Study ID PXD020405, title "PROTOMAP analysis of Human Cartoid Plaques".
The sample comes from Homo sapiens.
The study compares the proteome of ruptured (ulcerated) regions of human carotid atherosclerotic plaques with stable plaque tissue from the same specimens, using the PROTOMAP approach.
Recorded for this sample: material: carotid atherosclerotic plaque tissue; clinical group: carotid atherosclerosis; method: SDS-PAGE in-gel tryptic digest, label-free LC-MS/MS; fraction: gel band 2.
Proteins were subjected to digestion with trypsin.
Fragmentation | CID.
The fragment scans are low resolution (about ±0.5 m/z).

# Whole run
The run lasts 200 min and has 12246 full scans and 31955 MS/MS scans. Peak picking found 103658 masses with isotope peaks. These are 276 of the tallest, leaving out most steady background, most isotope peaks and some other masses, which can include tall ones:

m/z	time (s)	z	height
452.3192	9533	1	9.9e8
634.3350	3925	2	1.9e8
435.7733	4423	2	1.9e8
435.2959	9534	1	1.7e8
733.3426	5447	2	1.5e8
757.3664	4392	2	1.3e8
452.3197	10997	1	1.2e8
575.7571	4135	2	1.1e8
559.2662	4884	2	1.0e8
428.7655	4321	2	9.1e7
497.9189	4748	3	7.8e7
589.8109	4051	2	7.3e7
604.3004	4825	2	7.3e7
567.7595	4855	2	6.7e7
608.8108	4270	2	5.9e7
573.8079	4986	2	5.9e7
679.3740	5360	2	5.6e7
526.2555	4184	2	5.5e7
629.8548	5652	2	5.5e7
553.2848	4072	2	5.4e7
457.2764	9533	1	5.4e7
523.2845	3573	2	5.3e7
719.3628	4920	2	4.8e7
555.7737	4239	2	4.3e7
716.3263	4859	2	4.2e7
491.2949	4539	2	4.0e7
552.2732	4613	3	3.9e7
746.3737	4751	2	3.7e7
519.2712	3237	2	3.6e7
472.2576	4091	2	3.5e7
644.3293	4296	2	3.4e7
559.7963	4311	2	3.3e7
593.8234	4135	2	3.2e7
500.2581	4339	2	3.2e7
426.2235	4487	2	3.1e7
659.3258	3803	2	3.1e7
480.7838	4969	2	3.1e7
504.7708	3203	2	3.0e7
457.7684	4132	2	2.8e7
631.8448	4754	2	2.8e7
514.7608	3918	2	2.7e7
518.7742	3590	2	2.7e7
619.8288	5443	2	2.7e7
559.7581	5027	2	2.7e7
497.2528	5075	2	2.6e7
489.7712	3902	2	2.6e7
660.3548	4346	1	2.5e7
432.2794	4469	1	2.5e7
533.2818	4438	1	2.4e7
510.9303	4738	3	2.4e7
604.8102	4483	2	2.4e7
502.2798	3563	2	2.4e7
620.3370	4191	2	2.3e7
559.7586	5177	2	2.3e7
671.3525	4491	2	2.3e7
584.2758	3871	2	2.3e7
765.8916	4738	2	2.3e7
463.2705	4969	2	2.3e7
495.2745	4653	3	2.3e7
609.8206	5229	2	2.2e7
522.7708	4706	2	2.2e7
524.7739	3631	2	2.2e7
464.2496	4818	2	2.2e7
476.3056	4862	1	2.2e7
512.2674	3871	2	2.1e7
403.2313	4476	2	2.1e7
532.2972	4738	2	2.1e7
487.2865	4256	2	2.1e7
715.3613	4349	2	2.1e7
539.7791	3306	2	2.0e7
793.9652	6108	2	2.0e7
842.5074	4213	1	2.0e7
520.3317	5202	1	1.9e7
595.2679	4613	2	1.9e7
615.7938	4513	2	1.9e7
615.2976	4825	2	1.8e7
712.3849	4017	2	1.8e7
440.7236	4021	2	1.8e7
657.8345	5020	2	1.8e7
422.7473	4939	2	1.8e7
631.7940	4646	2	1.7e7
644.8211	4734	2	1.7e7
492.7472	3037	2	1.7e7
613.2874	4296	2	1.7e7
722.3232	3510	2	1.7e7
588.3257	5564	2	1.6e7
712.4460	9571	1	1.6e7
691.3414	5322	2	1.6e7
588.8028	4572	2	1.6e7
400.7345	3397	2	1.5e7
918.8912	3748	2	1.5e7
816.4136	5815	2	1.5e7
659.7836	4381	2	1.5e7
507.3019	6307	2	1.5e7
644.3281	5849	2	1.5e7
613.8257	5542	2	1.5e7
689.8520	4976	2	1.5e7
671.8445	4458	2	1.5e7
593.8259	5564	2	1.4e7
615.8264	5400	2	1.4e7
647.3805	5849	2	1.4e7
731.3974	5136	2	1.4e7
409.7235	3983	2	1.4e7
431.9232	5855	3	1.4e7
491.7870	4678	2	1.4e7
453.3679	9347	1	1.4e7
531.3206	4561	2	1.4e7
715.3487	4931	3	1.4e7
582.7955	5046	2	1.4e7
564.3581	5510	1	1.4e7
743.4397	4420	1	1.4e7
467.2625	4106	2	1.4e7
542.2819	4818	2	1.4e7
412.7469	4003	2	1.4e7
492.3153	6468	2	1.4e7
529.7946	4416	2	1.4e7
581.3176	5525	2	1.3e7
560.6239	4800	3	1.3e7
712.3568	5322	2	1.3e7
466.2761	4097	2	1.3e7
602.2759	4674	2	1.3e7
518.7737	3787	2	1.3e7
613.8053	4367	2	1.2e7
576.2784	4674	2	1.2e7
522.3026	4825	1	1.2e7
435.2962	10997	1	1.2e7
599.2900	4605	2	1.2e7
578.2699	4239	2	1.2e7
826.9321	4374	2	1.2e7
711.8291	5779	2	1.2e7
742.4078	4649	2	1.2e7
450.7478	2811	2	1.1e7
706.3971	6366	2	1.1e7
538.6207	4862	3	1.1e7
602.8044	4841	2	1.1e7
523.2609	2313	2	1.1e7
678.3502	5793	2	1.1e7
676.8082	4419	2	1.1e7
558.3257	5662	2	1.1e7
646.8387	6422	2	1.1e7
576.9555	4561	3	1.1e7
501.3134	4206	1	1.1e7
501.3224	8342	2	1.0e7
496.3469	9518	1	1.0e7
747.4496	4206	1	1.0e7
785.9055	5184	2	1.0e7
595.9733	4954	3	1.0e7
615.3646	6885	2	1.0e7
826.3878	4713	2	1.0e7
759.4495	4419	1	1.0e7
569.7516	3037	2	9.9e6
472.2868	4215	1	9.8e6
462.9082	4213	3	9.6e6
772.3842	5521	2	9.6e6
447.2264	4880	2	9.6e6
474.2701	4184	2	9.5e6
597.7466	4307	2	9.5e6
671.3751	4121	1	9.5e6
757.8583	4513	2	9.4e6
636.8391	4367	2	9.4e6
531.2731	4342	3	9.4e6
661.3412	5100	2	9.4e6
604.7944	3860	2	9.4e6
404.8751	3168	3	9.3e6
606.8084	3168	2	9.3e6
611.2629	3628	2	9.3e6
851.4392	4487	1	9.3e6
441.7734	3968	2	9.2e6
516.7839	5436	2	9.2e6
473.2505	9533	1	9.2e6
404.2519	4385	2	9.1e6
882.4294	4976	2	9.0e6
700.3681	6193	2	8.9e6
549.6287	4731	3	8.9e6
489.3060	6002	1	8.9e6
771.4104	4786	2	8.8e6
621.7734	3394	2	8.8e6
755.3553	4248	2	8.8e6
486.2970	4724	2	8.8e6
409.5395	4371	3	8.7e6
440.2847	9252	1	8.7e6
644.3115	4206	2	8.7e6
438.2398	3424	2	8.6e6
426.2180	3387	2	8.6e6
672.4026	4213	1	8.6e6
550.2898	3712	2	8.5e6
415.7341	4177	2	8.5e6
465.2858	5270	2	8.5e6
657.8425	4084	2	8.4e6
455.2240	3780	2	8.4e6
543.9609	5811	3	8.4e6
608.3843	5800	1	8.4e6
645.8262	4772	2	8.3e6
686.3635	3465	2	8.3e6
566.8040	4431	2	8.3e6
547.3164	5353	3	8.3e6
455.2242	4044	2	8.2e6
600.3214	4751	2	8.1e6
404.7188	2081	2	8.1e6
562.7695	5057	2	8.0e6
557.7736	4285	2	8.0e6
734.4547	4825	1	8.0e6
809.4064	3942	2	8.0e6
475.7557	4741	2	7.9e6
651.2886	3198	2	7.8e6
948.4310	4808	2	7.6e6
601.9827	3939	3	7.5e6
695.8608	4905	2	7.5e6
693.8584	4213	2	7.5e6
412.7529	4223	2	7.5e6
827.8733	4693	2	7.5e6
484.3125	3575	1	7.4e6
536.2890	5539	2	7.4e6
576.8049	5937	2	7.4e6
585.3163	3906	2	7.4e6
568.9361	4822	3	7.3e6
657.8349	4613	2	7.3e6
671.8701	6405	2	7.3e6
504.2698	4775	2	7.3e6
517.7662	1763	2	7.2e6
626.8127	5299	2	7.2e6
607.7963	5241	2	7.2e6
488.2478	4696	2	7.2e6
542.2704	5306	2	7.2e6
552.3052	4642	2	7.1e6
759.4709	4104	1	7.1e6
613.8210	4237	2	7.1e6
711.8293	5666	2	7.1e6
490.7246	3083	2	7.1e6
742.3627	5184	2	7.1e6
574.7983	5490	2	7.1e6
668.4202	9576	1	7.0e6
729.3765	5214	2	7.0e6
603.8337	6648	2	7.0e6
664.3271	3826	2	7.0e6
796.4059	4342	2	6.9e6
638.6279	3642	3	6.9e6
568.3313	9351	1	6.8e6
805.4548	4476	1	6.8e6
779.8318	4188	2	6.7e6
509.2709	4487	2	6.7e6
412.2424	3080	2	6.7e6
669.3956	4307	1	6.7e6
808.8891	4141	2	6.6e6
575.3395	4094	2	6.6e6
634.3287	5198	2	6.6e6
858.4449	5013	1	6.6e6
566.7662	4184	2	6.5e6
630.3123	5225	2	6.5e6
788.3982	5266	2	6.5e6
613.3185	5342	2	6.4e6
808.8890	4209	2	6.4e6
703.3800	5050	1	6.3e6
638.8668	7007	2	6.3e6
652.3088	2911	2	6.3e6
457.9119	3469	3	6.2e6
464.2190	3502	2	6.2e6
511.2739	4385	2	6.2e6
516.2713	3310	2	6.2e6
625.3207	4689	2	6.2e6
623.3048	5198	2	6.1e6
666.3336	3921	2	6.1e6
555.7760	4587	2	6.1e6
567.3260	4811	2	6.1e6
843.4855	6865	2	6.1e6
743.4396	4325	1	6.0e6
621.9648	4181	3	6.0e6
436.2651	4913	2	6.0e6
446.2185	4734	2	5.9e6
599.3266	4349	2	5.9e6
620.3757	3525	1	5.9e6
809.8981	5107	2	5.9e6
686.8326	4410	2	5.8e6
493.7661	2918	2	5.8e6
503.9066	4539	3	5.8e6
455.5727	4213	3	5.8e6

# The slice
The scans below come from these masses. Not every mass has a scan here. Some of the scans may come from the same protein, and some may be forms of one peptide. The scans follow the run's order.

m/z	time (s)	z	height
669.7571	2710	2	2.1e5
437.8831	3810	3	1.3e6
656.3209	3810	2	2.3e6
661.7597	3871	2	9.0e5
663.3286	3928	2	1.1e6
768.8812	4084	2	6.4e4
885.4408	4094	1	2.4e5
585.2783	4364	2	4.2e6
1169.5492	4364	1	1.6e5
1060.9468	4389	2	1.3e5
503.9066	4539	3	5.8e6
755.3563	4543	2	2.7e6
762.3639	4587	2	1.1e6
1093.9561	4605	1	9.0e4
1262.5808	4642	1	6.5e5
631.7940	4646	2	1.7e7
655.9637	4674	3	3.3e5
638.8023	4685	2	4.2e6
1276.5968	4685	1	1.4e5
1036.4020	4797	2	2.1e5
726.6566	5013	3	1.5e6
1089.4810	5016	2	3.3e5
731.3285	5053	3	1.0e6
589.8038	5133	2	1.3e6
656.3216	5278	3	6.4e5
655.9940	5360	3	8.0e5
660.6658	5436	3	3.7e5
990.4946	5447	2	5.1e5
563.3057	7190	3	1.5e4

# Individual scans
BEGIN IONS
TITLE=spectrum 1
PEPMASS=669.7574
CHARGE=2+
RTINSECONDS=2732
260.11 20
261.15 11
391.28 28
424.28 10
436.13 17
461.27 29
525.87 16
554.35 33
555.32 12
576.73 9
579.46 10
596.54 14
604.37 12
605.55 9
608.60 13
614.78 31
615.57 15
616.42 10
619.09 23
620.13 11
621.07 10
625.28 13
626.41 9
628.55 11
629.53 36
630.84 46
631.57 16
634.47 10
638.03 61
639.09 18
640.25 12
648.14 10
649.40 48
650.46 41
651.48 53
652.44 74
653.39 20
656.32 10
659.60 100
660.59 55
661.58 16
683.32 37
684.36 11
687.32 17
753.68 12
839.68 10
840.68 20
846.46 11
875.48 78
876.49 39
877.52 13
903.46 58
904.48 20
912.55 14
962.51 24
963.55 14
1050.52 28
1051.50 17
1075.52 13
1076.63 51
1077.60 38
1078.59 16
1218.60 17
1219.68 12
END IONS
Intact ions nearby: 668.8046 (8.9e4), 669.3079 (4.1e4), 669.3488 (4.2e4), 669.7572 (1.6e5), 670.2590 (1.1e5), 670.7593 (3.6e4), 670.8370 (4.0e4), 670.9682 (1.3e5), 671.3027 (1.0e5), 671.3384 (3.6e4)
First choice: C[+71.0371]NM[+15.9949]GYEYSER
Certainty: 75%
Competing matches: none close
Protein: Complement factor H (CFH, P08603), if the peptide is right
Labelled peaks: y3 (391.28), b3 (436.13), y8 2+ (525.87), y4 (554.35), y4 isotope (555.32), b5 (656.32), y5 (683.32), y5 isotope (684.36), y6 (846.46), y7 (903.46), y7 isotope (904.48), y8 (1050.52), y8 isotope (1051.50)

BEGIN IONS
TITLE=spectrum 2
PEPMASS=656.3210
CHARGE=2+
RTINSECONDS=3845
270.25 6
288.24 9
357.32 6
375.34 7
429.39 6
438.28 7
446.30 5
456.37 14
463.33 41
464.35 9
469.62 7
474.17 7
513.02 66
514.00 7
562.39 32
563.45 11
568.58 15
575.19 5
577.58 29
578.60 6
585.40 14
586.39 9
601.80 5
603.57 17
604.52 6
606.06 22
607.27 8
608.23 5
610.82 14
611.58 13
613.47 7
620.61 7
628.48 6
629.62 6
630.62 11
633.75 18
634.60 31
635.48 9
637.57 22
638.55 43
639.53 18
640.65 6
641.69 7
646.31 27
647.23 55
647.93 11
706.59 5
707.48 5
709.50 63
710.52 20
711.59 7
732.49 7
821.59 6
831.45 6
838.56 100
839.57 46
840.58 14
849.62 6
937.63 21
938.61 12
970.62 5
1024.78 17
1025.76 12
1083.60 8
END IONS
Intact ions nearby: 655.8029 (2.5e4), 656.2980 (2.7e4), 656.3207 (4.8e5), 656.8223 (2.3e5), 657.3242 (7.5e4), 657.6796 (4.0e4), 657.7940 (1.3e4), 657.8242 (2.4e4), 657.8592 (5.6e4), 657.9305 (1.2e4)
First choice: TGESVEFVC[+57.0215]KR
Certainty: 99%
Competing matches: none close
Protein: Complement factor H (CFH, P08603)
Labelled peaks: b3-H2O (270.25), b3 (288.24), b4-H2O (357.32), b4 (375.34), b5-H2O (456.37), y3 (463.33), y3 isotope (464.35), y8 2+ (513.02), y4 (562.39), y4 isotope (563.45), y9-H2O 2+ (568.58), y9 2+ (577.58), b6-H2O (585.40), y10 2+ (606.06), prec-H2O 2+ (647.23), y5 (709.50), y5 isotope (710.52), b7-H2O (732.49), b8-H2O (831.45), y6 (838.56), y6 isotope (839.57), b8 (849.62), y7 (937.63), y7 isotope (938.61), y8 (1024.78), y8 isotope (1025.76)

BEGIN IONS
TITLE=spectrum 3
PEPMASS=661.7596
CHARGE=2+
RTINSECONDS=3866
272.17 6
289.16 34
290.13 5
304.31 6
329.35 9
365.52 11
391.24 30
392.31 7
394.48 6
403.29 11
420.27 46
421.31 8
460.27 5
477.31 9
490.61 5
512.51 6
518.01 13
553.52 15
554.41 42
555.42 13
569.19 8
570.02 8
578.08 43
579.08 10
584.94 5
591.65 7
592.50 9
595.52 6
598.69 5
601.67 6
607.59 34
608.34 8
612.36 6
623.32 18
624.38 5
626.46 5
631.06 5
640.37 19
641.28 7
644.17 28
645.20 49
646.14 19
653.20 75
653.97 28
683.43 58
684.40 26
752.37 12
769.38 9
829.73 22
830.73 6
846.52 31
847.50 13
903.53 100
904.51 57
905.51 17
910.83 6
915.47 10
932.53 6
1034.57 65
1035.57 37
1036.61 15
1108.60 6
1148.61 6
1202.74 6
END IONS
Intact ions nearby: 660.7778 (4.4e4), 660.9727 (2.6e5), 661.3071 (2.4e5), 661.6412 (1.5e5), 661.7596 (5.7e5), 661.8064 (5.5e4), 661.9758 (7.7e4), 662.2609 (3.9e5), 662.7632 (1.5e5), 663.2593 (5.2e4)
First choice: C[+71.0371]NMGYEYSER
Certainty: 75%
Competing matches: none close
Protein: Complement factor H (CFH, P08603), if the peptide is right
Labelled peaks: b2-NH3 (272.17), b2 (289.16), y2 (304.31), y3 (391.24), b3-NH3 (403.29), b3 (420.27), b3 isotope (421.31), b4-NH3 (460.27), b4 (477.31), y8 2+ (518.01), y4 (554.41), y4 isotope (555.42), a5 (612.36), b5-NH3 (623.32), b5-NH3 isotope (624.38), b5 (640.37), b5 isotope (641.28), prec-H2O 2+ (653.20), y5 (683.43), y5 isotope (684.40), b6-NH3 (752.37), b6 (769.38), y6 (846.52), y6 isotope (847.50), y7 (903.53), y7 isotope (904.51), b7-NH3 (915.47), b7 (932.53), y8 (1034.57), y8 isotope (1035.57)

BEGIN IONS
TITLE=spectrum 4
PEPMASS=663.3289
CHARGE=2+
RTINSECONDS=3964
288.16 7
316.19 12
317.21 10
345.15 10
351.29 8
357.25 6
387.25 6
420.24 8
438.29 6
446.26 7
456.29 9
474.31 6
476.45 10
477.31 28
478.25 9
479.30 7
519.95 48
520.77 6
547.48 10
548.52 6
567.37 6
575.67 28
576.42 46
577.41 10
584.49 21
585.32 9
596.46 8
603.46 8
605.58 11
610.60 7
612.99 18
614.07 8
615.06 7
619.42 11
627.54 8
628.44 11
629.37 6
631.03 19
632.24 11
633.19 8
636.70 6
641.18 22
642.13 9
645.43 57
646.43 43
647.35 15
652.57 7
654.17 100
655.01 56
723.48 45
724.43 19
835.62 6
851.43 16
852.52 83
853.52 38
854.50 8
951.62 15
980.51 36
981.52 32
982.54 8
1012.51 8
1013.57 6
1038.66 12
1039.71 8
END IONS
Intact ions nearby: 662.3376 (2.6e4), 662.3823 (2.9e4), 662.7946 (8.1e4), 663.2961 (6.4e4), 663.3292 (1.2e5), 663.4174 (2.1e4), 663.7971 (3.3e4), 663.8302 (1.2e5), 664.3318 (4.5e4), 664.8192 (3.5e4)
Compared with scan 2, this peptide measures about 14.02 Da heavier. Shared peaks include that scan's b3. Shifted by that mass: that scan's y3 to 477.31, y4 to 576.42, y5 to 723.48, y6 to 852.52, y7 to 951.62.
First choice: TGESVEFVC[+71.0371]KR
Certainty: 75%
Competing matches: none close
Protein: Complement factor H (CFH, P08603), if the peptide is right
Labelled peaks: b3 (288.16), b4-H2O (357.25), a5 (446.26), b5-H2O (456.29), b5 (474.31), y7 2+ (476.45), y3 (477.31), y3 isotope (478.25), y8 2+ (519.95), y4 (576.42), y4 isotope (577.41), y9 2+ (584.49), b6 (603.46), y10 2+ (612.99), prec-H2O 2+ (654.17), y5 (723.48), y5 isotope (724.43), y6 (852.52), y6 isotope (853.52), y7 (951.62), y8 (1038.66), y8 isotope (1039.71)

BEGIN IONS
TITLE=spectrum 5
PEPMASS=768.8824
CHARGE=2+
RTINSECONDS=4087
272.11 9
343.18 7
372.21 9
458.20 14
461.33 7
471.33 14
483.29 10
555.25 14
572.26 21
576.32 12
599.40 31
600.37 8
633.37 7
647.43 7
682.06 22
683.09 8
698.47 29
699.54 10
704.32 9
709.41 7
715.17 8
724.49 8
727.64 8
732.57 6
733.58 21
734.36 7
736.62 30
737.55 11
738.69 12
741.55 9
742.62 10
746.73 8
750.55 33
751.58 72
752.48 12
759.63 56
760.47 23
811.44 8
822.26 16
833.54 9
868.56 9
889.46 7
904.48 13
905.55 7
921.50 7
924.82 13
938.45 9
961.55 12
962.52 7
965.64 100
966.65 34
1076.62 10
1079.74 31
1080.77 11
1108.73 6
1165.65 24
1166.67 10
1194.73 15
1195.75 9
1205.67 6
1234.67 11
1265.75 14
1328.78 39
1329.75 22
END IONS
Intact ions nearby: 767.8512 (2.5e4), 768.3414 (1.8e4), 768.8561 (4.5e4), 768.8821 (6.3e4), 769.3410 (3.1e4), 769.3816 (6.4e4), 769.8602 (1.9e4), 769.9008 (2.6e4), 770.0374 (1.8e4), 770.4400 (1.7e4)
First choice: C[+71.0371]PADNPGLVQAQPR
Certainty: 90%
Competing matches: none close
Protein: Tensin-3 (TNS3, Q68CZ2)
Labelled peaks: b2 or y2 (272.11), b3 (343.18), b4 (458.20), y4 (471.33), y9 2+ (483.29), b5-NH3 (555.25), b5 (572.26), y5 (599.40), y5 isotope (600.37), y12 2+ (633.37), y13 2+ (682.06), y6 (698.47), y6 isotope (699.54), b7-NH3 (709.41), prec-H2O 2+ (759.63), y7 or a8 (811.44), y8 (868.56), b9-NH3 (921.50), b9 (938.45), y9 (965.64), y9 isotope (966.65), y10 (1079.74), y10 isotope (1080.77), y11 (1194.73), y11 isotope (1195.75), y12 (1265.75)

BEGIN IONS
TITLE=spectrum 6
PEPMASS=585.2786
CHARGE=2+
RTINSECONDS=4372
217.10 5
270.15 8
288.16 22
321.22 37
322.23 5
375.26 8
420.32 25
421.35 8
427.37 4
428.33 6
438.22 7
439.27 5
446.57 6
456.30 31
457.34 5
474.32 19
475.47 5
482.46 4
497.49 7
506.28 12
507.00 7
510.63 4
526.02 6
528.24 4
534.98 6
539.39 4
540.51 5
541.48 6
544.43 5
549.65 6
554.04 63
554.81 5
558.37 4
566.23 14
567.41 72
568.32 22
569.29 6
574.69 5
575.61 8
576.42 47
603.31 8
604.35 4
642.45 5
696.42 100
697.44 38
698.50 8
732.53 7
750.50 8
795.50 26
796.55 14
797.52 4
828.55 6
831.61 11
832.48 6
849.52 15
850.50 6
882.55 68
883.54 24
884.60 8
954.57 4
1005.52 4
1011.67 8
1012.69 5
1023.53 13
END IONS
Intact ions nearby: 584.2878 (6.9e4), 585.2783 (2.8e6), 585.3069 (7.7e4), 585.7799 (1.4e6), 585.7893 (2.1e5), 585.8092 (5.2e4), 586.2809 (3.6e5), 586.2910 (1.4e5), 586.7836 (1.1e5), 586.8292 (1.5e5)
Compared with scan 2, this peptide measures about 142.08 Da lighter. Shared peaks include that scan's b3, b4 and b8. Shifted by that mass: scan 2's y3 to 321.22 (y2 here), y4 to 420.32 (y3 here), y5 to 567.41 (y4 here), y6 to 696.42 (y5 here), y7 to 795.50 (y6 here).
First choice: TGESVEFVC[+71.0371]K
Certainty: 90%
Competing matches: none close
Protein: Complement factor H (CFH, P08603)
Labelled peaks: b3-H2O (270.15), b3 (288.16), y2 (321.22), b4 (375.26), y3 (420.32), y3 isotope (421.35), b5-H2O (456.30), b5-H2O isotope (457.34), b5 (474.32), b5 isotope (475.47), y8 2+ (506.28), y9 2+ (534.98), y4 (567.41), y4 isotope (568.32), prec-H2O 2+ (576.42), b6 (603.31), y5 (696.42), y5 isotope (697.44), b7 (750.50), y6 (795.50), y6 isotope (796.55), b8-H2O (831.61), b8-H2O isotope (832.48), b8 (849.52), b8 isotope (850.50), y7 (882.55), y7 isotope (883.54), b9-H2O (1005.52), y8 (1011.67), y8 isotope (1012.69), b9 (1023.53)

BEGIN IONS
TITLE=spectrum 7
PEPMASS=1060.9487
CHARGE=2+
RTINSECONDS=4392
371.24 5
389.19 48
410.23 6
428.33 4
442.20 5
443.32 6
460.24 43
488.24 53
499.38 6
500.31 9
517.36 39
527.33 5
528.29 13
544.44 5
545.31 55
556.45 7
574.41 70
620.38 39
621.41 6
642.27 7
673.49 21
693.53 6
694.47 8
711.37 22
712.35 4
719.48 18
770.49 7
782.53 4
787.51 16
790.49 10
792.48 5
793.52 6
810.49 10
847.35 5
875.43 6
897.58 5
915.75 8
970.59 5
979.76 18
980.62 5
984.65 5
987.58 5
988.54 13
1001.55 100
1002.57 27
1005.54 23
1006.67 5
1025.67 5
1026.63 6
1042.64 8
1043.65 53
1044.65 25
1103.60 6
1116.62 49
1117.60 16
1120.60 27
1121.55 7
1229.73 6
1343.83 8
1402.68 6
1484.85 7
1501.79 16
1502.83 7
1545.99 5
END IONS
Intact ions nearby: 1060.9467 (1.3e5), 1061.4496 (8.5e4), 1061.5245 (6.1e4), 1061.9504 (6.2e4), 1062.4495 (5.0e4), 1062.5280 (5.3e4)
First choice: LC[+57.0215]QC[+71.0371]SDNIDPNAVGNC[+57.0215]NR
Certainty: 35%
Competing matches: none close
Protein: Laminin subunit gamma-1 (LAMC1, P11047), if the peptide is right
Labelled peaks: y4-H2O (545.31), y5 (620.38), y5 isotope (621.41), y6 (719.48), y7 (790.49), b7-NH3 (875.43), b8-H2O (987.58), b8-NH3 (988.54), y9 (1001.55), y9 isotope (1002.57), b8 (1005.54), b8 isotope (1006.67), b9-NH3 (1103.60), y10 (1116.62), y10 isotope (1117.60), b9 (1120.60), b9 isotope (1121.55), y11 (1229.73), y12 (1343.83), b12 (1402.68), b13-NH3 (1484.85), b13 (1501.79), b13 isotope (1502.83)

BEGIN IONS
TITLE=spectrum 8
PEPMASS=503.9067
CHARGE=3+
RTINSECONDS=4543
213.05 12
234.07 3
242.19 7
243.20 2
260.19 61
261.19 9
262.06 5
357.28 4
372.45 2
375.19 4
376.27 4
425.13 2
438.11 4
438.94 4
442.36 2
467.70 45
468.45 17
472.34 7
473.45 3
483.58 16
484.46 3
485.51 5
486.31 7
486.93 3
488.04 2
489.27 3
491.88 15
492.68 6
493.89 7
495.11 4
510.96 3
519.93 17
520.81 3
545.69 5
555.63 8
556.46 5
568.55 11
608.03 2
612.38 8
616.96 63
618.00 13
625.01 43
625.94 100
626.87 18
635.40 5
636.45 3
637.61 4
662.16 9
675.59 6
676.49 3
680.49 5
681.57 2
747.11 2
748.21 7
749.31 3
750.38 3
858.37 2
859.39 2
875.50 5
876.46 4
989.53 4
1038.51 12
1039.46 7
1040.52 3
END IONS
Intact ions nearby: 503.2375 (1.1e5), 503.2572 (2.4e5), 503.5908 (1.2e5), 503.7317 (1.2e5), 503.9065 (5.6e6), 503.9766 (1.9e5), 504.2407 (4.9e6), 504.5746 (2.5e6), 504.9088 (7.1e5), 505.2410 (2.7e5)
First choice: C[+57.0215]TLKPC[+57.0215]DYPDIK
Certainty: 99%
Competing matches: none close
Protein: Complement factor H (CFH, P08603)
Labelled peaks: a2 (234.07), y2 (260.19), y4 (472.34), y4 isotope (473.45), b4-NH3 (486.31), b8 2+ (519.93), y9 2+ or b9 2+ (568.55), b10-H2O 2+ (616.96), y10 2+ (625.01), b10 2+ (625.94), y5 (635.40), y5 isotope (636.45), y11 2+ (675.59), y6 (750.38), b7 (875.50), b8 (1038.51), b8 isotope (1039.46)

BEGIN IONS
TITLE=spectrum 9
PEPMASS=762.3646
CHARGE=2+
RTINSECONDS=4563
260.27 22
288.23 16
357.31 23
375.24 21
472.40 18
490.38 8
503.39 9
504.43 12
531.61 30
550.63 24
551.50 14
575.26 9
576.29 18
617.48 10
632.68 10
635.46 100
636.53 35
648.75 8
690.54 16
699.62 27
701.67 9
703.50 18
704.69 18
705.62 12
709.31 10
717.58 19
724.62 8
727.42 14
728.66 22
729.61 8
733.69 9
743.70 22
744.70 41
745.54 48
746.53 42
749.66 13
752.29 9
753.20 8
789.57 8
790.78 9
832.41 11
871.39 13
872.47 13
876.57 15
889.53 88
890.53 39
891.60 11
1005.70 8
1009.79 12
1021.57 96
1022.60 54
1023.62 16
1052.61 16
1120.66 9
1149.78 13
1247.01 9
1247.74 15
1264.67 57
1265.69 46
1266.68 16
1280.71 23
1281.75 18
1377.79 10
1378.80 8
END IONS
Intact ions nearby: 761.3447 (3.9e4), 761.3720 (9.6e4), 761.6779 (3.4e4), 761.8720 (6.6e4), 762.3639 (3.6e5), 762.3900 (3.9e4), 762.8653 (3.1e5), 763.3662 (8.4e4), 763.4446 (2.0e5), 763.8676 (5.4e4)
First choice: not identified

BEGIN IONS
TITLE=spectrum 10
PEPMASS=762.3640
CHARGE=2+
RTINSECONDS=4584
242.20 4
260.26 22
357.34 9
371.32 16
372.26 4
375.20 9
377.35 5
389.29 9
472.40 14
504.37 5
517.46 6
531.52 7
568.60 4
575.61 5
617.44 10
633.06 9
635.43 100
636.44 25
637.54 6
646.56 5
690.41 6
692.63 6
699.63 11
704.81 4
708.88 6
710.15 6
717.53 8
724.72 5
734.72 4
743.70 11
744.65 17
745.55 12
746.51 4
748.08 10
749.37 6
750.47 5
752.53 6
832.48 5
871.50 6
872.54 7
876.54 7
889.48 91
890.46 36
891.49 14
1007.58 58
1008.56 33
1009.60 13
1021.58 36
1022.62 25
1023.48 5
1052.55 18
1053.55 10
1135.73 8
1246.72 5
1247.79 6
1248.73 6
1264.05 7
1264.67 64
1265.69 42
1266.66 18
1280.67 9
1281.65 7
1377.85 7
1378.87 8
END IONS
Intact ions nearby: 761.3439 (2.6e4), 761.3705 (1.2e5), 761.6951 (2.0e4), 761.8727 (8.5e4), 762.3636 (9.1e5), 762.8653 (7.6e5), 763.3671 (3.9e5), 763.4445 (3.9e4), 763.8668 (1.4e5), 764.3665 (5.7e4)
Relative to scan 8, this peptide measures about 14.02 Da heavier. Recurring here: scan 8's y2, y4 and y5. Moved by the same mass, divided by the ion's charge: scan 8's b7 to 889.48, b8 to 1052.55, b10 2+ to 633.06.
First choice: C[+71.0371]TLKPC[+57.0215]DYPDIK
Certainty: 75%
Competing matches: none close
Protein: Complement factor H (CFH, P08603), if the peptide is right
Labelled peaks: y2-H2O (242.20), y2 (260.26), y3-H2O (357.34), b3-H2O (371.32), y3 (375.20), b3 (389.29), y4 (472.40), y8 2+ (504.37), b4 (517.46), y9 2+ (568.60), y5-H2O (617.44), b10 2+ (633.06), y5 (635.43), y5 isotope (636.44), b7-H2O (871.50), b7-NH3 (872.54), b7 (889.48), b7 isotope (890.46), y8 (1007.58), y8 isotope (1008.56), b8 (1052.55), b8 isotope (1053.55), y9 (1135.73), b10-H2O (1246.72), b10 (1264.67), b10 isotope (1265.69), b11 (1377.85)

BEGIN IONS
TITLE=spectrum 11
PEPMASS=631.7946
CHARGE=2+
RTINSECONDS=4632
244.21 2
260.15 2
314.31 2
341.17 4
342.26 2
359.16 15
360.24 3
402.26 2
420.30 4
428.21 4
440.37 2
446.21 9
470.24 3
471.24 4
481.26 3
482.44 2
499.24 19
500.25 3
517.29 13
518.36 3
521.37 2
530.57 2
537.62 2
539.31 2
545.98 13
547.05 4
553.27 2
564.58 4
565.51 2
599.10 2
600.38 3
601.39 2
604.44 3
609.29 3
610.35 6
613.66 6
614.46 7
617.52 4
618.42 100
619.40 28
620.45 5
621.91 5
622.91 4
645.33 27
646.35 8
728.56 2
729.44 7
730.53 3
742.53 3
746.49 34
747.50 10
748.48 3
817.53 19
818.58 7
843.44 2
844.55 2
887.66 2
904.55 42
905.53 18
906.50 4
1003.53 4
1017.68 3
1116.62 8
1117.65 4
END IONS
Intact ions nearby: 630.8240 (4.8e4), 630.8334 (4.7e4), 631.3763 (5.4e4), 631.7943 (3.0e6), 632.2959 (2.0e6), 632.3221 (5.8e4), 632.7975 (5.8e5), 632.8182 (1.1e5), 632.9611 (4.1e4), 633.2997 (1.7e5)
First choice: DGWSAQPTC[+57.0215]IK
Certainty: 99%
Competing matches: none close
Protein: Complement factor H (CFH, P08603)
Labelled peaks: y2 (260.15), b3-H2O (341.17), b3 (359.16), b3 isotope (360.24), y3-H2O (402.26), y3 (420.30), b4-H2O (428.21), b4 (446.21), b5-H2O (499.24), b5-H2O isotope (500.25), b5 (517.29), b5 isotope (518.36), y4 (521.37), y9 2+ (545.98), y5-H2O (600.38), y5 (618.42), y5 isotope (619.40), b6 (645.33), b6 isotope (646.35), y6-NH3 (729.44), y6-NH3 isotope (730.53), b7 (742.53), y6 (746.49), y6 isotope (747.50), y7 (817.53), y7 isotope (818.58), b8 (843.44), y8 (904.55), y8 isotope (905.53), b9 (1003.53), b10 (1116.62), b10 isotope (1117.65)

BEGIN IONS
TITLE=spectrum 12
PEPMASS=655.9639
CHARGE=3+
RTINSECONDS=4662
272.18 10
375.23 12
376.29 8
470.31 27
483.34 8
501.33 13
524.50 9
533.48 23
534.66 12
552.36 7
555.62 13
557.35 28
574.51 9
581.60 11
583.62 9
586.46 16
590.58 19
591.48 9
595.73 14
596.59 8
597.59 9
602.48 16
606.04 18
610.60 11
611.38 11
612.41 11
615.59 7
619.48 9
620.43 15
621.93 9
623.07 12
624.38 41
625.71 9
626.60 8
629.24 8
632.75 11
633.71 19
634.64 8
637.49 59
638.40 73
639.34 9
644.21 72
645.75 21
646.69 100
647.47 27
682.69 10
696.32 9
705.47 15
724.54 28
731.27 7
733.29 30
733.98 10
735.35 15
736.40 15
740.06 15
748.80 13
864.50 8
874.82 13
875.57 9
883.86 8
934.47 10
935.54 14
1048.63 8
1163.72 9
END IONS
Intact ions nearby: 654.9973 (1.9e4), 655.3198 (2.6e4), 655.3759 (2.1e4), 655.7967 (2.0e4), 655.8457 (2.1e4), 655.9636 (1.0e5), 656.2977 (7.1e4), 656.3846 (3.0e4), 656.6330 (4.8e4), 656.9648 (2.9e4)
First choice: AQTTVTC[+57.0215]M[+15.9949]E[+14.0157]NGWSPTPR
Certainty: 35%
Competing matches: none close
Protein: Complement factor H (CFH, P08603), if the peptide is right
Labelled peaks: y2 (272.18), y4 (470.31), b5-H2O (483.34), b5 (501.33), y5 (557.35), b6 (602.48), b11 2+ (612.41), y11 2+ (682.69), b12 2+ (705.47), y12 2+ (733.29), b13-H2O 2+ (740.06), b13 2+ (748.80), y15 2+ (883.86)

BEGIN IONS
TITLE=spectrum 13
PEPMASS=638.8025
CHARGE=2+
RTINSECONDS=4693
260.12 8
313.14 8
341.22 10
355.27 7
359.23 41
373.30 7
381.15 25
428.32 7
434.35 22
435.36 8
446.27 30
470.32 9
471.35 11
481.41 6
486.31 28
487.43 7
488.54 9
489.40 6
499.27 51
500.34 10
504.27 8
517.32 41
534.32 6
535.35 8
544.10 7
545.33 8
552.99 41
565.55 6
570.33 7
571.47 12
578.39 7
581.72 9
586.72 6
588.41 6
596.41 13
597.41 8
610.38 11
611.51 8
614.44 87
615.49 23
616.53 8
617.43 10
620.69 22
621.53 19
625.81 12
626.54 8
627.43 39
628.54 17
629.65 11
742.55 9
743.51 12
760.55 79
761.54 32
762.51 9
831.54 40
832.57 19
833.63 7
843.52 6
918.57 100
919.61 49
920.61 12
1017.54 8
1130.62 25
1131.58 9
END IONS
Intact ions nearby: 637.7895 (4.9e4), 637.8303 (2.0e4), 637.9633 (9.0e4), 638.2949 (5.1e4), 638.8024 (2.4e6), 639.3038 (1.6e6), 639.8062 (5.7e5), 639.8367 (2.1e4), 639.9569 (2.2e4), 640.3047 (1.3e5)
Against scan 11, this peptide measures about 14.02 Da heavier. Recurring here: scan 11's b3, b4, b5 and b8. Shifted by that mass: scan 11's b9 to 1017.54, b10 to 1130.62, y3 to 434.35, y4 to 535.35, y6 to 760.55.
First choice: DGWSAQPTC[+71.0371]IK
Certainty: 90%
Competing matches: none close
Protein: Complement factor H (CFH, P08603)
Labelled peaks: b3-H2O (341.22), b3 (359.23), b4-H2O (428.32), y3 (434.35), y3 isotope (435.36), b4 (446.27), b5-H2O (499.27), b5-H2O isotope (500.34), b5 (517.32), y4 (535.35), y9 2+ (552.99), b6-H2O (627.43), b6-H2O isotope (628.54), b7 or y6-H2O (742.55), y6-NH3 (743.51), y6 (760.55), y6 isotope (761.54), y7 (831.54), y7 isotope (832.57), b8 (843.52), y8 (918.57), y8 isotope (919.61), b9 (1017.54), b10 (1130.62), b10 isotope (1131.58)

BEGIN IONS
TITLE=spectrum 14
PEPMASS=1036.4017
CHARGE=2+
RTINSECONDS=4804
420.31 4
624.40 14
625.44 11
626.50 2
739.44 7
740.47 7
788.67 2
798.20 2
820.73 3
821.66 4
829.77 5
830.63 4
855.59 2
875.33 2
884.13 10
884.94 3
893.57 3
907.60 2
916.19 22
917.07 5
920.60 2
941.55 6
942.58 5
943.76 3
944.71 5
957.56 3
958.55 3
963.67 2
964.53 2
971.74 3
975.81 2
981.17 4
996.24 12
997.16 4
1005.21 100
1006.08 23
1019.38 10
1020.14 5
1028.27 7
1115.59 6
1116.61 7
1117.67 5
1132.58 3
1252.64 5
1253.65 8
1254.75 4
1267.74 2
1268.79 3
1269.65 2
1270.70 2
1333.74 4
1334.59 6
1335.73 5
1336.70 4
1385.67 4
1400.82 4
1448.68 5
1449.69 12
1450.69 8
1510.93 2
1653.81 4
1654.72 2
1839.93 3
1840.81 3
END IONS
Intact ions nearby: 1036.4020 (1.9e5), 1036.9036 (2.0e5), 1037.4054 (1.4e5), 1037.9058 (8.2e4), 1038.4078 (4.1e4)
First choice: IEGDEEM[+15.9949]HC[+71.0371]SDDGFWSK
Certainty: 40%
Competing matches: none close
Protein: Complement factor H (CFH, P08603), if the peptide is right
Labelled peaks: y3 (420.31), y5 (624.40), y6 (739.44), y8 (941.55), b8 (957.56), y9 (1115.59), y10 (1252.64), b12 (1448.68)

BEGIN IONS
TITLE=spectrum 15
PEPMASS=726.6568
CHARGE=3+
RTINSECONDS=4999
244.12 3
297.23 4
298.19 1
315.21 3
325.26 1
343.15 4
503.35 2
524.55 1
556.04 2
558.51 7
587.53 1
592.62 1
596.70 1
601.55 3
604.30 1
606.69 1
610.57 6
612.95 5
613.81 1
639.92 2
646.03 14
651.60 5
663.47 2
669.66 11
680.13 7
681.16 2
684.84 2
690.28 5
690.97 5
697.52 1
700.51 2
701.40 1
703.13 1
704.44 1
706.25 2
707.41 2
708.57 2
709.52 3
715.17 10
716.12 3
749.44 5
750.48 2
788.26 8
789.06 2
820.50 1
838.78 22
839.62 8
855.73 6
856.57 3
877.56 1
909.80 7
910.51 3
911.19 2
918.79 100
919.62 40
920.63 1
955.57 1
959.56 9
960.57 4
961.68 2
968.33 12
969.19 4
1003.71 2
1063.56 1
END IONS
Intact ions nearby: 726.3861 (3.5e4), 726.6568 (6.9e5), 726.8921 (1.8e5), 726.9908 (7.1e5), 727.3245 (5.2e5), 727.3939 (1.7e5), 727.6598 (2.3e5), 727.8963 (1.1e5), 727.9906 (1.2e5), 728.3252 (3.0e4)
First choice: GDAVC[+57.0215]TESGWRPLPSC[+57.0215]EEK
Certainty: 99%
Competing matches: none close
Protein: Complement factor H (CFH, P08603)
Labelled peaks: b3 (244.12), a4 (315.21), b4 (343.15), y9 2+ (558.51), b11 2+ (610.57), y16 3+ (646.03), y10 2+ (651.60), y17 3+ (669.66), y11 2+ (680.13), y6 (749.44), y6 isotope (750.48), y13 2+ (788.26), y14 2+ (838.78), y15 2+ (918.79), y8 (959.56), y8 isotope (960.57), y16 2+ (968.33), y17 2+ (1003.71)

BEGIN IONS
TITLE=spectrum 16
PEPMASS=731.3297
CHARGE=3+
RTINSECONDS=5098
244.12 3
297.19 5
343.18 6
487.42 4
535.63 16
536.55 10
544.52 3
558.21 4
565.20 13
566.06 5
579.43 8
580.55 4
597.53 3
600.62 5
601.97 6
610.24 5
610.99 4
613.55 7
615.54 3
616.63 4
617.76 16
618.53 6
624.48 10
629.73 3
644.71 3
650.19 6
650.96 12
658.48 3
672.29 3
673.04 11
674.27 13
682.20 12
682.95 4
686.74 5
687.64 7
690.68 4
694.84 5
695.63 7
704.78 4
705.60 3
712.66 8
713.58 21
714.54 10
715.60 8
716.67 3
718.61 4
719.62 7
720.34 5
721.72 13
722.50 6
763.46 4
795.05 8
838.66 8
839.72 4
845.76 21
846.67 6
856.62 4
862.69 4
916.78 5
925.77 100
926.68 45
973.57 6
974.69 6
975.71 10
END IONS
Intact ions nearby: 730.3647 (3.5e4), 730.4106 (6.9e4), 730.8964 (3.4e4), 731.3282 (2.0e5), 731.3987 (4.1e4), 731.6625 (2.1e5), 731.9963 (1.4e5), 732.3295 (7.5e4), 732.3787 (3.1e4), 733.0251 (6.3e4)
First choice: not identified

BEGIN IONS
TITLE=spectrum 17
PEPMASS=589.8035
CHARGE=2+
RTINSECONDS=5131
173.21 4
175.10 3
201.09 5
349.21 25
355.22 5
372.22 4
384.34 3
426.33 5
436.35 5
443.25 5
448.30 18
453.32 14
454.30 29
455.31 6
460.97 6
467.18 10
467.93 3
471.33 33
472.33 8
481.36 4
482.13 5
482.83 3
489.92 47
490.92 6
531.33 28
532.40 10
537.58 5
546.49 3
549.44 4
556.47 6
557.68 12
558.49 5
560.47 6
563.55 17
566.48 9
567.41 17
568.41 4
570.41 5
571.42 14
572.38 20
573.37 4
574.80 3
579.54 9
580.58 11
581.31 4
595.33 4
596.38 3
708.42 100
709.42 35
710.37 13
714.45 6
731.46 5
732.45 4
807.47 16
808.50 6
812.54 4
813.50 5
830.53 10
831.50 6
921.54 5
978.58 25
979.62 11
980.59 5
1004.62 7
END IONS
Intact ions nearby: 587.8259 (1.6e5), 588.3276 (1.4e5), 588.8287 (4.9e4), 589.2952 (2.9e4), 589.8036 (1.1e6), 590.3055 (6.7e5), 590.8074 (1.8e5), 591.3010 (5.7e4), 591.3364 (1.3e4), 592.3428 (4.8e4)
First choice: SLGNVIM[+15.9949]VC[+71.0371]R
Certainty: 90%
Competing matches: none close
Protein: Complement factor H (CFH, P08603)
Labelled peaks: a2 (173.21), y1 (175.10), b2 (201.09), y2 (349.21), b4-NH3 (355.22), b4 (372.22), y3 (448.30), b5-H2O (453.32), b5-NH3 (454.30), b5-NH3 isotope (455.31), b5 (471.33), b5 isotope (472.33), y8 2+ (489.92), y9 2+ (546.49), b6-H2O (566.48), b6-NH3 (567.41), b6-NH3 isotope (568.41), y4 (595.33), y5 (708.42), y5 isotope (709.42), b7-NH3 (714.45), b7 (731.46), y6 (807.47), y6 isotope (808.50), b8-H2O (812.54), b8-NH3 (813.50), b8 (830.53), b8 isotope (831.50), y7 (921.54), y8 (978.58), y8 isotope (979.62), b9 (1004.62)

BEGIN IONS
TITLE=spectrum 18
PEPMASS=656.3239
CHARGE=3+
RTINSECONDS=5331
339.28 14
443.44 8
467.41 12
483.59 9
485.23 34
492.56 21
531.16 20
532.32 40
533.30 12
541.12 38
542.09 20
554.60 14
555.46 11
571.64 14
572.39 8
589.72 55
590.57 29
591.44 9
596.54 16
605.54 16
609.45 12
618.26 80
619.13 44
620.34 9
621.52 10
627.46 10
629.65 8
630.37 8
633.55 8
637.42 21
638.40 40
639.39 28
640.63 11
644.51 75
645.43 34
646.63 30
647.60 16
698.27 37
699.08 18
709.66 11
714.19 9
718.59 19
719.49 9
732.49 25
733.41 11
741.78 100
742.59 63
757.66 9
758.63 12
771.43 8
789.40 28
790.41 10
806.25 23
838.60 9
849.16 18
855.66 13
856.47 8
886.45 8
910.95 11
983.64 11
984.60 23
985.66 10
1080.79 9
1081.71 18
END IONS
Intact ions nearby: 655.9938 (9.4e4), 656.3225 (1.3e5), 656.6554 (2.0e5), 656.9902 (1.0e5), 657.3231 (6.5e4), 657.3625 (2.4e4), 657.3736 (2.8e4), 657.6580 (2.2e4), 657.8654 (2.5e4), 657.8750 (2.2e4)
First choice: EQVQSC[+57.0215]GPPPELLN[+0.9840]GNVK
Certainty: 85%
Competing matches: EQVQSC[+57.0215]GPPPELLNGN[+0.9840]VK (10%)
Protein: Complement factor H (CFH, P08603)
Labelled peaks under the best match: b4 (485.23), y5 (532.32), y5 isotope (533.30), b10 2+ or y10 2+ (541.12), y11 2+ (589.72), b11 2+ (605.54), y12 2+ (618.26), y6 (645.43), y13 2+ (698.27), b13 2+ (718.59), y14 2+ (741.78), y7 (758.63), b7-H2O (771.43), b7 (789.40), b7 isotope (790.41), y15 2+ (806.25), y16 2+ (855.66), b8 (886.45), b17 2+ (910.95), y9 (984.60), y9 isotope (985.66), y10 (1081.71)

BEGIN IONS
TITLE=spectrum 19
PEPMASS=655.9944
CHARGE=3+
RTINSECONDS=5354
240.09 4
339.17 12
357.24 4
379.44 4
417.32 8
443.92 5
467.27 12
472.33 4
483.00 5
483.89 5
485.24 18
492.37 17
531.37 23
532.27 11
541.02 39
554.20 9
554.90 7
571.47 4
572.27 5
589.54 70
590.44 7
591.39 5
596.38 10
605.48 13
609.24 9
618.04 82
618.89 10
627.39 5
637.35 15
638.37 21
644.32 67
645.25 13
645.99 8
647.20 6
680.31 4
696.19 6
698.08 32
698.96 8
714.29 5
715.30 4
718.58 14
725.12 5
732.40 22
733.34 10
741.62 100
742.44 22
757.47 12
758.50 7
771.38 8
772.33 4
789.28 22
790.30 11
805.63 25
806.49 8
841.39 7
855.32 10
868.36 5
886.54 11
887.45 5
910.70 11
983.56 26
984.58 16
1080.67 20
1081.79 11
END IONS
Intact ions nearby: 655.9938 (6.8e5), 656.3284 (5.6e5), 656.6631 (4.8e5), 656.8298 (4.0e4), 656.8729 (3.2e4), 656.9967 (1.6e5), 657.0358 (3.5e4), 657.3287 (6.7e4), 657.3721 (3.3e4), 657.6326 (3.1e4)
Relative to scan 18, this peptide measures about 0.99 Da lighter. Shared peaks include scan 18's b7, b11 2+, b13 2+, y11 2+, y12 2+, y13 2+, y14 2+ and y16 2+.
First choice: EQVQSC[+57.0215]GPPPELLNGNVK
Certainty: 99%
Competing matches: none close
Protein: Complement factor H (CFH, P08603)
Labelled peaks: b2-H2O (240.09), b3-H2O (339.17), b3 (357.24), y7 2+ (379.44), y4 (417.32), b4-H2O (467.27), b4 (485.24), y9 2+ or b9 2+ (492.37), y5 (531.37), y5 isotope (532.27), y10 2+ or b10 2+ (541.02), b5-H2O (554.20), b5 (572.27), y11 2+ (589.54), b11-H2O 2+ (596.38), b11 2+ (605.48), y12 2+ (618.04), y6-NH3 (627.39), y6 (644.32), y6 isotope (645.25), y13 2+ (698.08), b6-H2O (714.29), b13 2+ (718.58), b6 (732.40), b6 isotope (733.34), y14 2+ (741.62), y7 (757.47), y7 isotope (758.50), b7-H2O (771.38), b7 (789.28), b7 isotope (790.30), y15 2+ (805.63), y16 2+ (855.32), y8 (886.54), y8 isotope (887.45), y9 or b9 (983.56), y10 (1080.67), y10 isotope (1081.79)

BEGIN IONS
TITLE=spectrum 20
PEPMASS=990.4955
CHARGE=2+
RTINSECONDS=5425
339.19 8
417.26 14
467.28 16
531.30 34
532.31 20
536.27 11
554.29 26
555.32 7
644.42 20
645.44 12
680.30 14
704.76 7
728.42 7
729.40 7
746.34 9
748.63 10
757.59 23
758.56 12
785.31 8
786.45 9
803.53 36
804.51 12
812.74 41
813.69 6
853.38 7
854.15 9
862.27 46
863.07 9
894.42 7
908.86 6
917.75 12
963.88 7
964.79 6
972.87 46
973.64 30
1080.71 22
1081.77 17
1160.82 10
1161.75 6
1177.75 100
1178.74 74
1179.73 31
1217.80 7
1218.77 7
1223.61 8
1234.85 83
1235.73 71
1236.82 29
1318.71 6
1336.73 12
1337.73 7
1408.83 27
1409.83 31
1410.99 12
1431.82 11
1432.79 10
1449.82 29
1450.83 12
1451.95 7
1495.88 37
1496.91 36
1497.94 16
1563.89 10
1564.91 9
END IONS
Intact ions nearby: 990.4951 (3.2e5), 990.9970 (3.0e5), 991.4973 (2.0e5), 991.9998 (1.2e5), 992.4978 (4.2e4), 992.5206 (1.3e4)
Compared with scan 19, this peptide measures about 14.02 Da heavier. Shared peaks include that scan's y4, y5, y6, y7 and y10. Shifted by that mass, divided by the ion's charge: scan 19's b6 to 746.34, b7 to 803.53, y14 2+ to 748.63, y15 2+ to 812.74, y16 2+ to 862.27.
First choice: EQVQSC[+71.0371]GPPPELLNGNVK
Certainty: 90%
Competing matches: none close
Protein: Complement factor H (CFH, P08603)
Labelled peaks: b3-H2O (339.19), y4 (417.26), b4-H2O (467.28), y5 (531.30), b5-H2O (554.29), y6 (644.42), b6-H2O (728.42), b6 (746.34), y14 2+ (748.63), y7 (757.59), y7 isotope (758.56), b7-H2O (785.31), b7-NH3 (786.45), b7 (803.53), b7 isotope (804.51), y15 2+ (812.74), y16 2+ (862.27), y10 (1080.71), y10 isotope (1081.77), y11-NH3 (1160.82), y11-NH3 isotope (1161.75), y11 (1177.75), y11 isotope (1178.74), y12-NH3 (1217.80), b11 (1223.61), y12 (1234.85), y12 isotope (1235.73), b12-H2O (1318.71), b12 (1336.73), b12 isotope (1337.73), y13 (1408.83), b13-H2O (1431.82), b13 (1449.82), b13 isotope (1450.83), y14 (1495.88), y14 isotope (1496.91), b14 (1563.89), b14 isotope (1564.91)

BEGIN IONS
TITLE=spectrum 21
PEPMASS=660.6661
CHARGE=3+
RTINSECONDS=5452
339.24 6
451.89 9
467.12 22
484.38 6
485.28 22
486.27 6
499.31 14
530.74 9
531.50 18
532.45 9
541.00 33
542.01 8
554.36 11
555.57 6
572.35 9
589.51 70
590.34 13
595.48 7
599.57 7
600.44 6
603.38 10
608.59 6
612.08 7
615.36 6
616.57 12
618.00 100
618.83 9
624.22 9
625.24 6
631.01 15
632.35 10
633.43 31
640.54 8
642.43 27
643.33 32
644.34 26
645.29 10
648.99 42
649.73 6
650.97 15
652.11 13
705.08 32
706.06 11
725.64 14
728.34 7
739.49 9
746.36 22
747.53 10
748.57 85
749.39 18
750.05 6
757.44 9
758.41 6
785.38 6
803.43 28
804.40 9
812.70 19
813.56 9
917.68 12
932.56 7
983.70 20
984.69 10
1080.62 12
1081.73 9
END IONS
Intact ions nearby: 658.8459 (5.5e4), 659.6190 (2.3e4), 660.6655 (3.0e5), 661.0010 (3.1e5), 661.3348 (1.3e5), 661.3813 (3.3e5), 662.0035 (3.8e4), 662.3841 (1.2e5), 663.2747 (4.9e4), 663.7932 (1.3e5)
The same neutral mass as scan 20, in a different charge state and at about the same time. The peaks in common include scan 20's b6, b7, y5, y7, y10, y14 2+ and y15 2+.
First choice: EQVQSC[+71.0371]GPPPELLNGNVK
Certainty: 90%
Competing matches: none close
Protein: Complement factor H (CFH, P08603)
Labelled peaks: b3-H2O (339.24), b4 (485.28), b4 isotope (486.27), b9 2+ (499.31), y5 (531.50), y10 2+ (541.00), b5-H2O (554.36), b5 (572.35), y11 2+ (589.51), b11-H2O 2+ (603.38), y12 2+ (618.00), y13 2+ (705.08), b13 2+ (725.64), b6-H2O (728.34), y7-H2O or y14-H2O 2+ (739.49), b6 (746.36), b6 isotope (747.53), y14 2+ (748.57), y7 (757.44), b7-H2O (785.38), b7 (803.43), b7 isotope (804.40), y15 2+ (812.70), y9 (983.70), y9 isotope (984.69), y10 (1080.62), y10 isotope (1081.73)

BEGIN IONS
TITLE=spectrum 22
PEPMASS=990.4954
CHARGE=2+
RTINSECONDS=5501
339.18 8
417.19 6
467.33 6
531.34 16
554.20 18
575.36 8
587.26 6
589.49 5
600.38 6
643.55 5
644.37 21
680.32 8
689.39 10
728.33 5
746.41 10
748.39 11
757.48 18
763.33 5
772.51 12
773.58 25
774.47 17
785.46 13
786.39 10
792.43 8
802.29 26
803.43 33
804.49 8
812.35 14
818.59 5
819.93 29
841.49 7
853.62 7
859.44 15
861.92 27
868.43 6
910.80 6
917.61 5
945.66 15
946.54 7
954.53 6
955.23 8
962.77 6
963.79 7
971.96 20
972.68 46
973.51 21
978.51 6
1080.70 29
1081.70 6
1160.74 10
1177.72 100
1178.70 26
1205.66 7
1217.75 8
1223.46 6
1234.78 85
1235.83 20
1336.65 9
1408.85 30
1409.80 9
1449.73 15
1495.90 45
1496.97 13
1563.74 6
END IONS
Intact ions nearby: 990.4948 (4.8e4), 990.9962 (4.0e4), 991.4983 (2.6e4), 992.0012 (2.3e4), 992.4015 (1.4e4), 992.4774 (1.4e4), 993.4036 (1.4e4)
Same precursor as scan 20. The peaks in common include that scan's y6, y7, y10, y11, y12, y13, y14 and y14 2+.
First choice: EQVQSC[+71.0371]GPPPELLNGNVK
Certainty: 75%
Competing matches: none close
Protein: Complement factor H (CFH, P08603), if the peptide is right
Labelled peaks: b3-H2O (339.18), y4 (417.19), b4-H2O (467.33), y5 (531.34), b5-H2O (554.20), y11 2+ (589.49), y6 (644.37), b6-H2O (728.33), b6 (746.41), y14 2+ (748.39), y7 (757.48), b7-H2O (785.46), b7 (803.43), b7 isotope (804.49), y10 (1080.70), y10 isotope (1081.70), y11-NH3 (1160.74), y11 (1177.72), y11 isotope (1178.70), b11-H2O (1205.66), y12-NH3 (1217.75), b11 (1223.46), y12 (1234.78), y12 isotope (1235.83), b12 (1336.65), y13 (1408.85), y13 isotope (1409.80), b13 (1449.73), y14 (1495.90), y14 isotope (1496.97), b14 (1563.74)

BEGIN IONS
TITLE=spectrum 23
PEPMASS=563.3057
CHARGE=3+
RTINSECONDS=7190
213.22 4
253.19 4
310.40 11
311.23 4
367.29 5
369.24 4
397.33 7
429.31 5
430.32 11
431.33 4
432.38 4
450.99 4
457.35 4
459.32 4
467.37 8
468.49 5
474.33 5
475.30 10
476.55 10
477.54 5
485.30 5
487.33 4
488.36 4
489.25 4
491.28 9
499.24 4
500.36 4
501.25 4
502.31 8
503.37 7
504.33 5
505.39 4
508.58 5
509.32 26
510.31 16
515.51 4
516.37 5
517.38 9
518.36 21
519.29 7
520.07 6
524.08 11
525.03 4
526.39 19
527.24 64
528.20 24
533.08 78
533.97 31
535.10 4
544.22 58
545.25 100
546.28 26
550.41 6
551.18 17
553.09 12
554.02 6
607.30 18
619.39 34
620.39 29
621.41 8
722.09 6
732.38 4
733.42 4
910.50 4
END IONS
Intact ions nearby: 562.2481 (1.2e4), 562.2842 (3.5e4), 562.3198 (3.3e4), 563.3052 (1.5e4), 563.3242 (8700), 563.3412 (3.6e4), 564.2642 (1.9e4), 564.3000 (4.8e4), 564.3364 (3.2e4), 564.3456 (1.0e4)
First choice: unidentified

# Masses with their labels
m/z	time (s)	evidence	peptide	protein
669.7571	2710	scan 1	C[+71.0371]NM[+15.9949]GYEYSER (uncertain)	CFH, if the peptide is right
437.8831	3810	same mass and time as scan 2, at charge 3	TGESVEFVC[+57.0215]KR	CFH
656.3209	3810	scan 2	TGESVEFVC[+57.0215]KR	CFH
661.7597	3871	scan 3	C[+71.0371]NMGYEYSER (uncertain)	CFH, if the peptide is right
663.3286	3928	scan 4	TGESVEFVC[+71.0371]KR (uncertain)	CFH, if the peptide is right
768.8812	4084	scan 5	C[+71.0371]PADNPGLVQAQPR	TNS3
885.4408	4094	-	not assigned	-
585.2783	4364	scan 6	TGESVEFVC[+71.0371]K	CFH
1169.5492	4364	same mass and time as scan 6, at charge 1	TGESVEFVC[+71.0371]K	CFH
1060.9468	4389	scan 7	LC[+57.0215]QC[+71.0371]SDNIDPNAVGNC[+57.0215]NR (only a guess)	LAMC1, if the peptide is right
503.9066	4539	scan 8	C[+57.0215]TLKPC[+57.0215]DYPDIK	CFH
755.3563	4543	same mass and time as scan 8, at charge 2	C[+57.0215]TLKPC[+57.0215]DYPDIK	CFH
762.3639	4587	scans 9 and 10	C[+71.0371]TLKPC[+57.0215]DYPDIK (uncertain)	CFH, if the peptide is right
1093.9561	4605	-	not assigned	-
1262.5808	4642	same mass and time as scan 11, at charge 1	DGWSAQPTC[+57.0215]IK	CFH
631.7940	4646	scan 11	DGWSAQPTC[+57.0215]IK	CFH
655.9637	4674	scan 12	AQTTVTC[+57.0215]M[+15.9949]E[+14.0157]NGWSPTPR (only a guess)	CFH, if the peptide is right
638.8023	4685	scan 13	DGWSAQPTC[+71.0371]IK	CFH
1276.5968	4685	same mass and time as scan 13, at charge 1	DGWSAQPTC[+71.0371]IK	CFH
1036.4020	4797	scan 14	IEGDEEM[+15.9949]HC[+71.0371]SDDGFWSK (only a guess)	CFH, if the peptide is right
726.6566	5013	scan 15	GDAVC[+57.0215]TESGWRPLPSC[+57.0215]EEK	CFH
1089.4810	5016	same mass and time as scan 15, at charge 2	GDAVC[+57.0215]TESGWRPLPSC[+57.0215]EEK	CFH
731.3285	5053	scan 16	not assigned	-
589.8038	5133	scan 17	SLGNVIM[+15.9949]VC[+71.0371]R	CFH
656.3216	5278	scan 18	EQVQSC[+57.0215]GPPPELLN[+0.9840]GNVK (site uncertain)	CFH
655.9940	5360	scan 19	EQVQSC[+57.0215]GPPPELLNGNVK	CFH
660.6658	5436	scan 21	EQVQSC[+71.0371]GPPPELLNGNVK	CFH
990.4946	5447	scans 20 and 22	EQVQSC[+71.0371]GPPPELLNGNVK	CFH
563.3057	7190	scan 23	not assigned	-

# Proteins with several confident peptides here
- Scans 2, 6, 8, 11, 13, 15, 17, 18, 19, 20 and 21: 7 peptides of Complement factor H (CFH, P08603). These scans cover residues 58-67, 247-265, 320-331, 497-507, 625-642 and 1193-1203 of its 1231 residues. Scans 1, 3, 4, 10, 12, 14 and 22 may belong here too.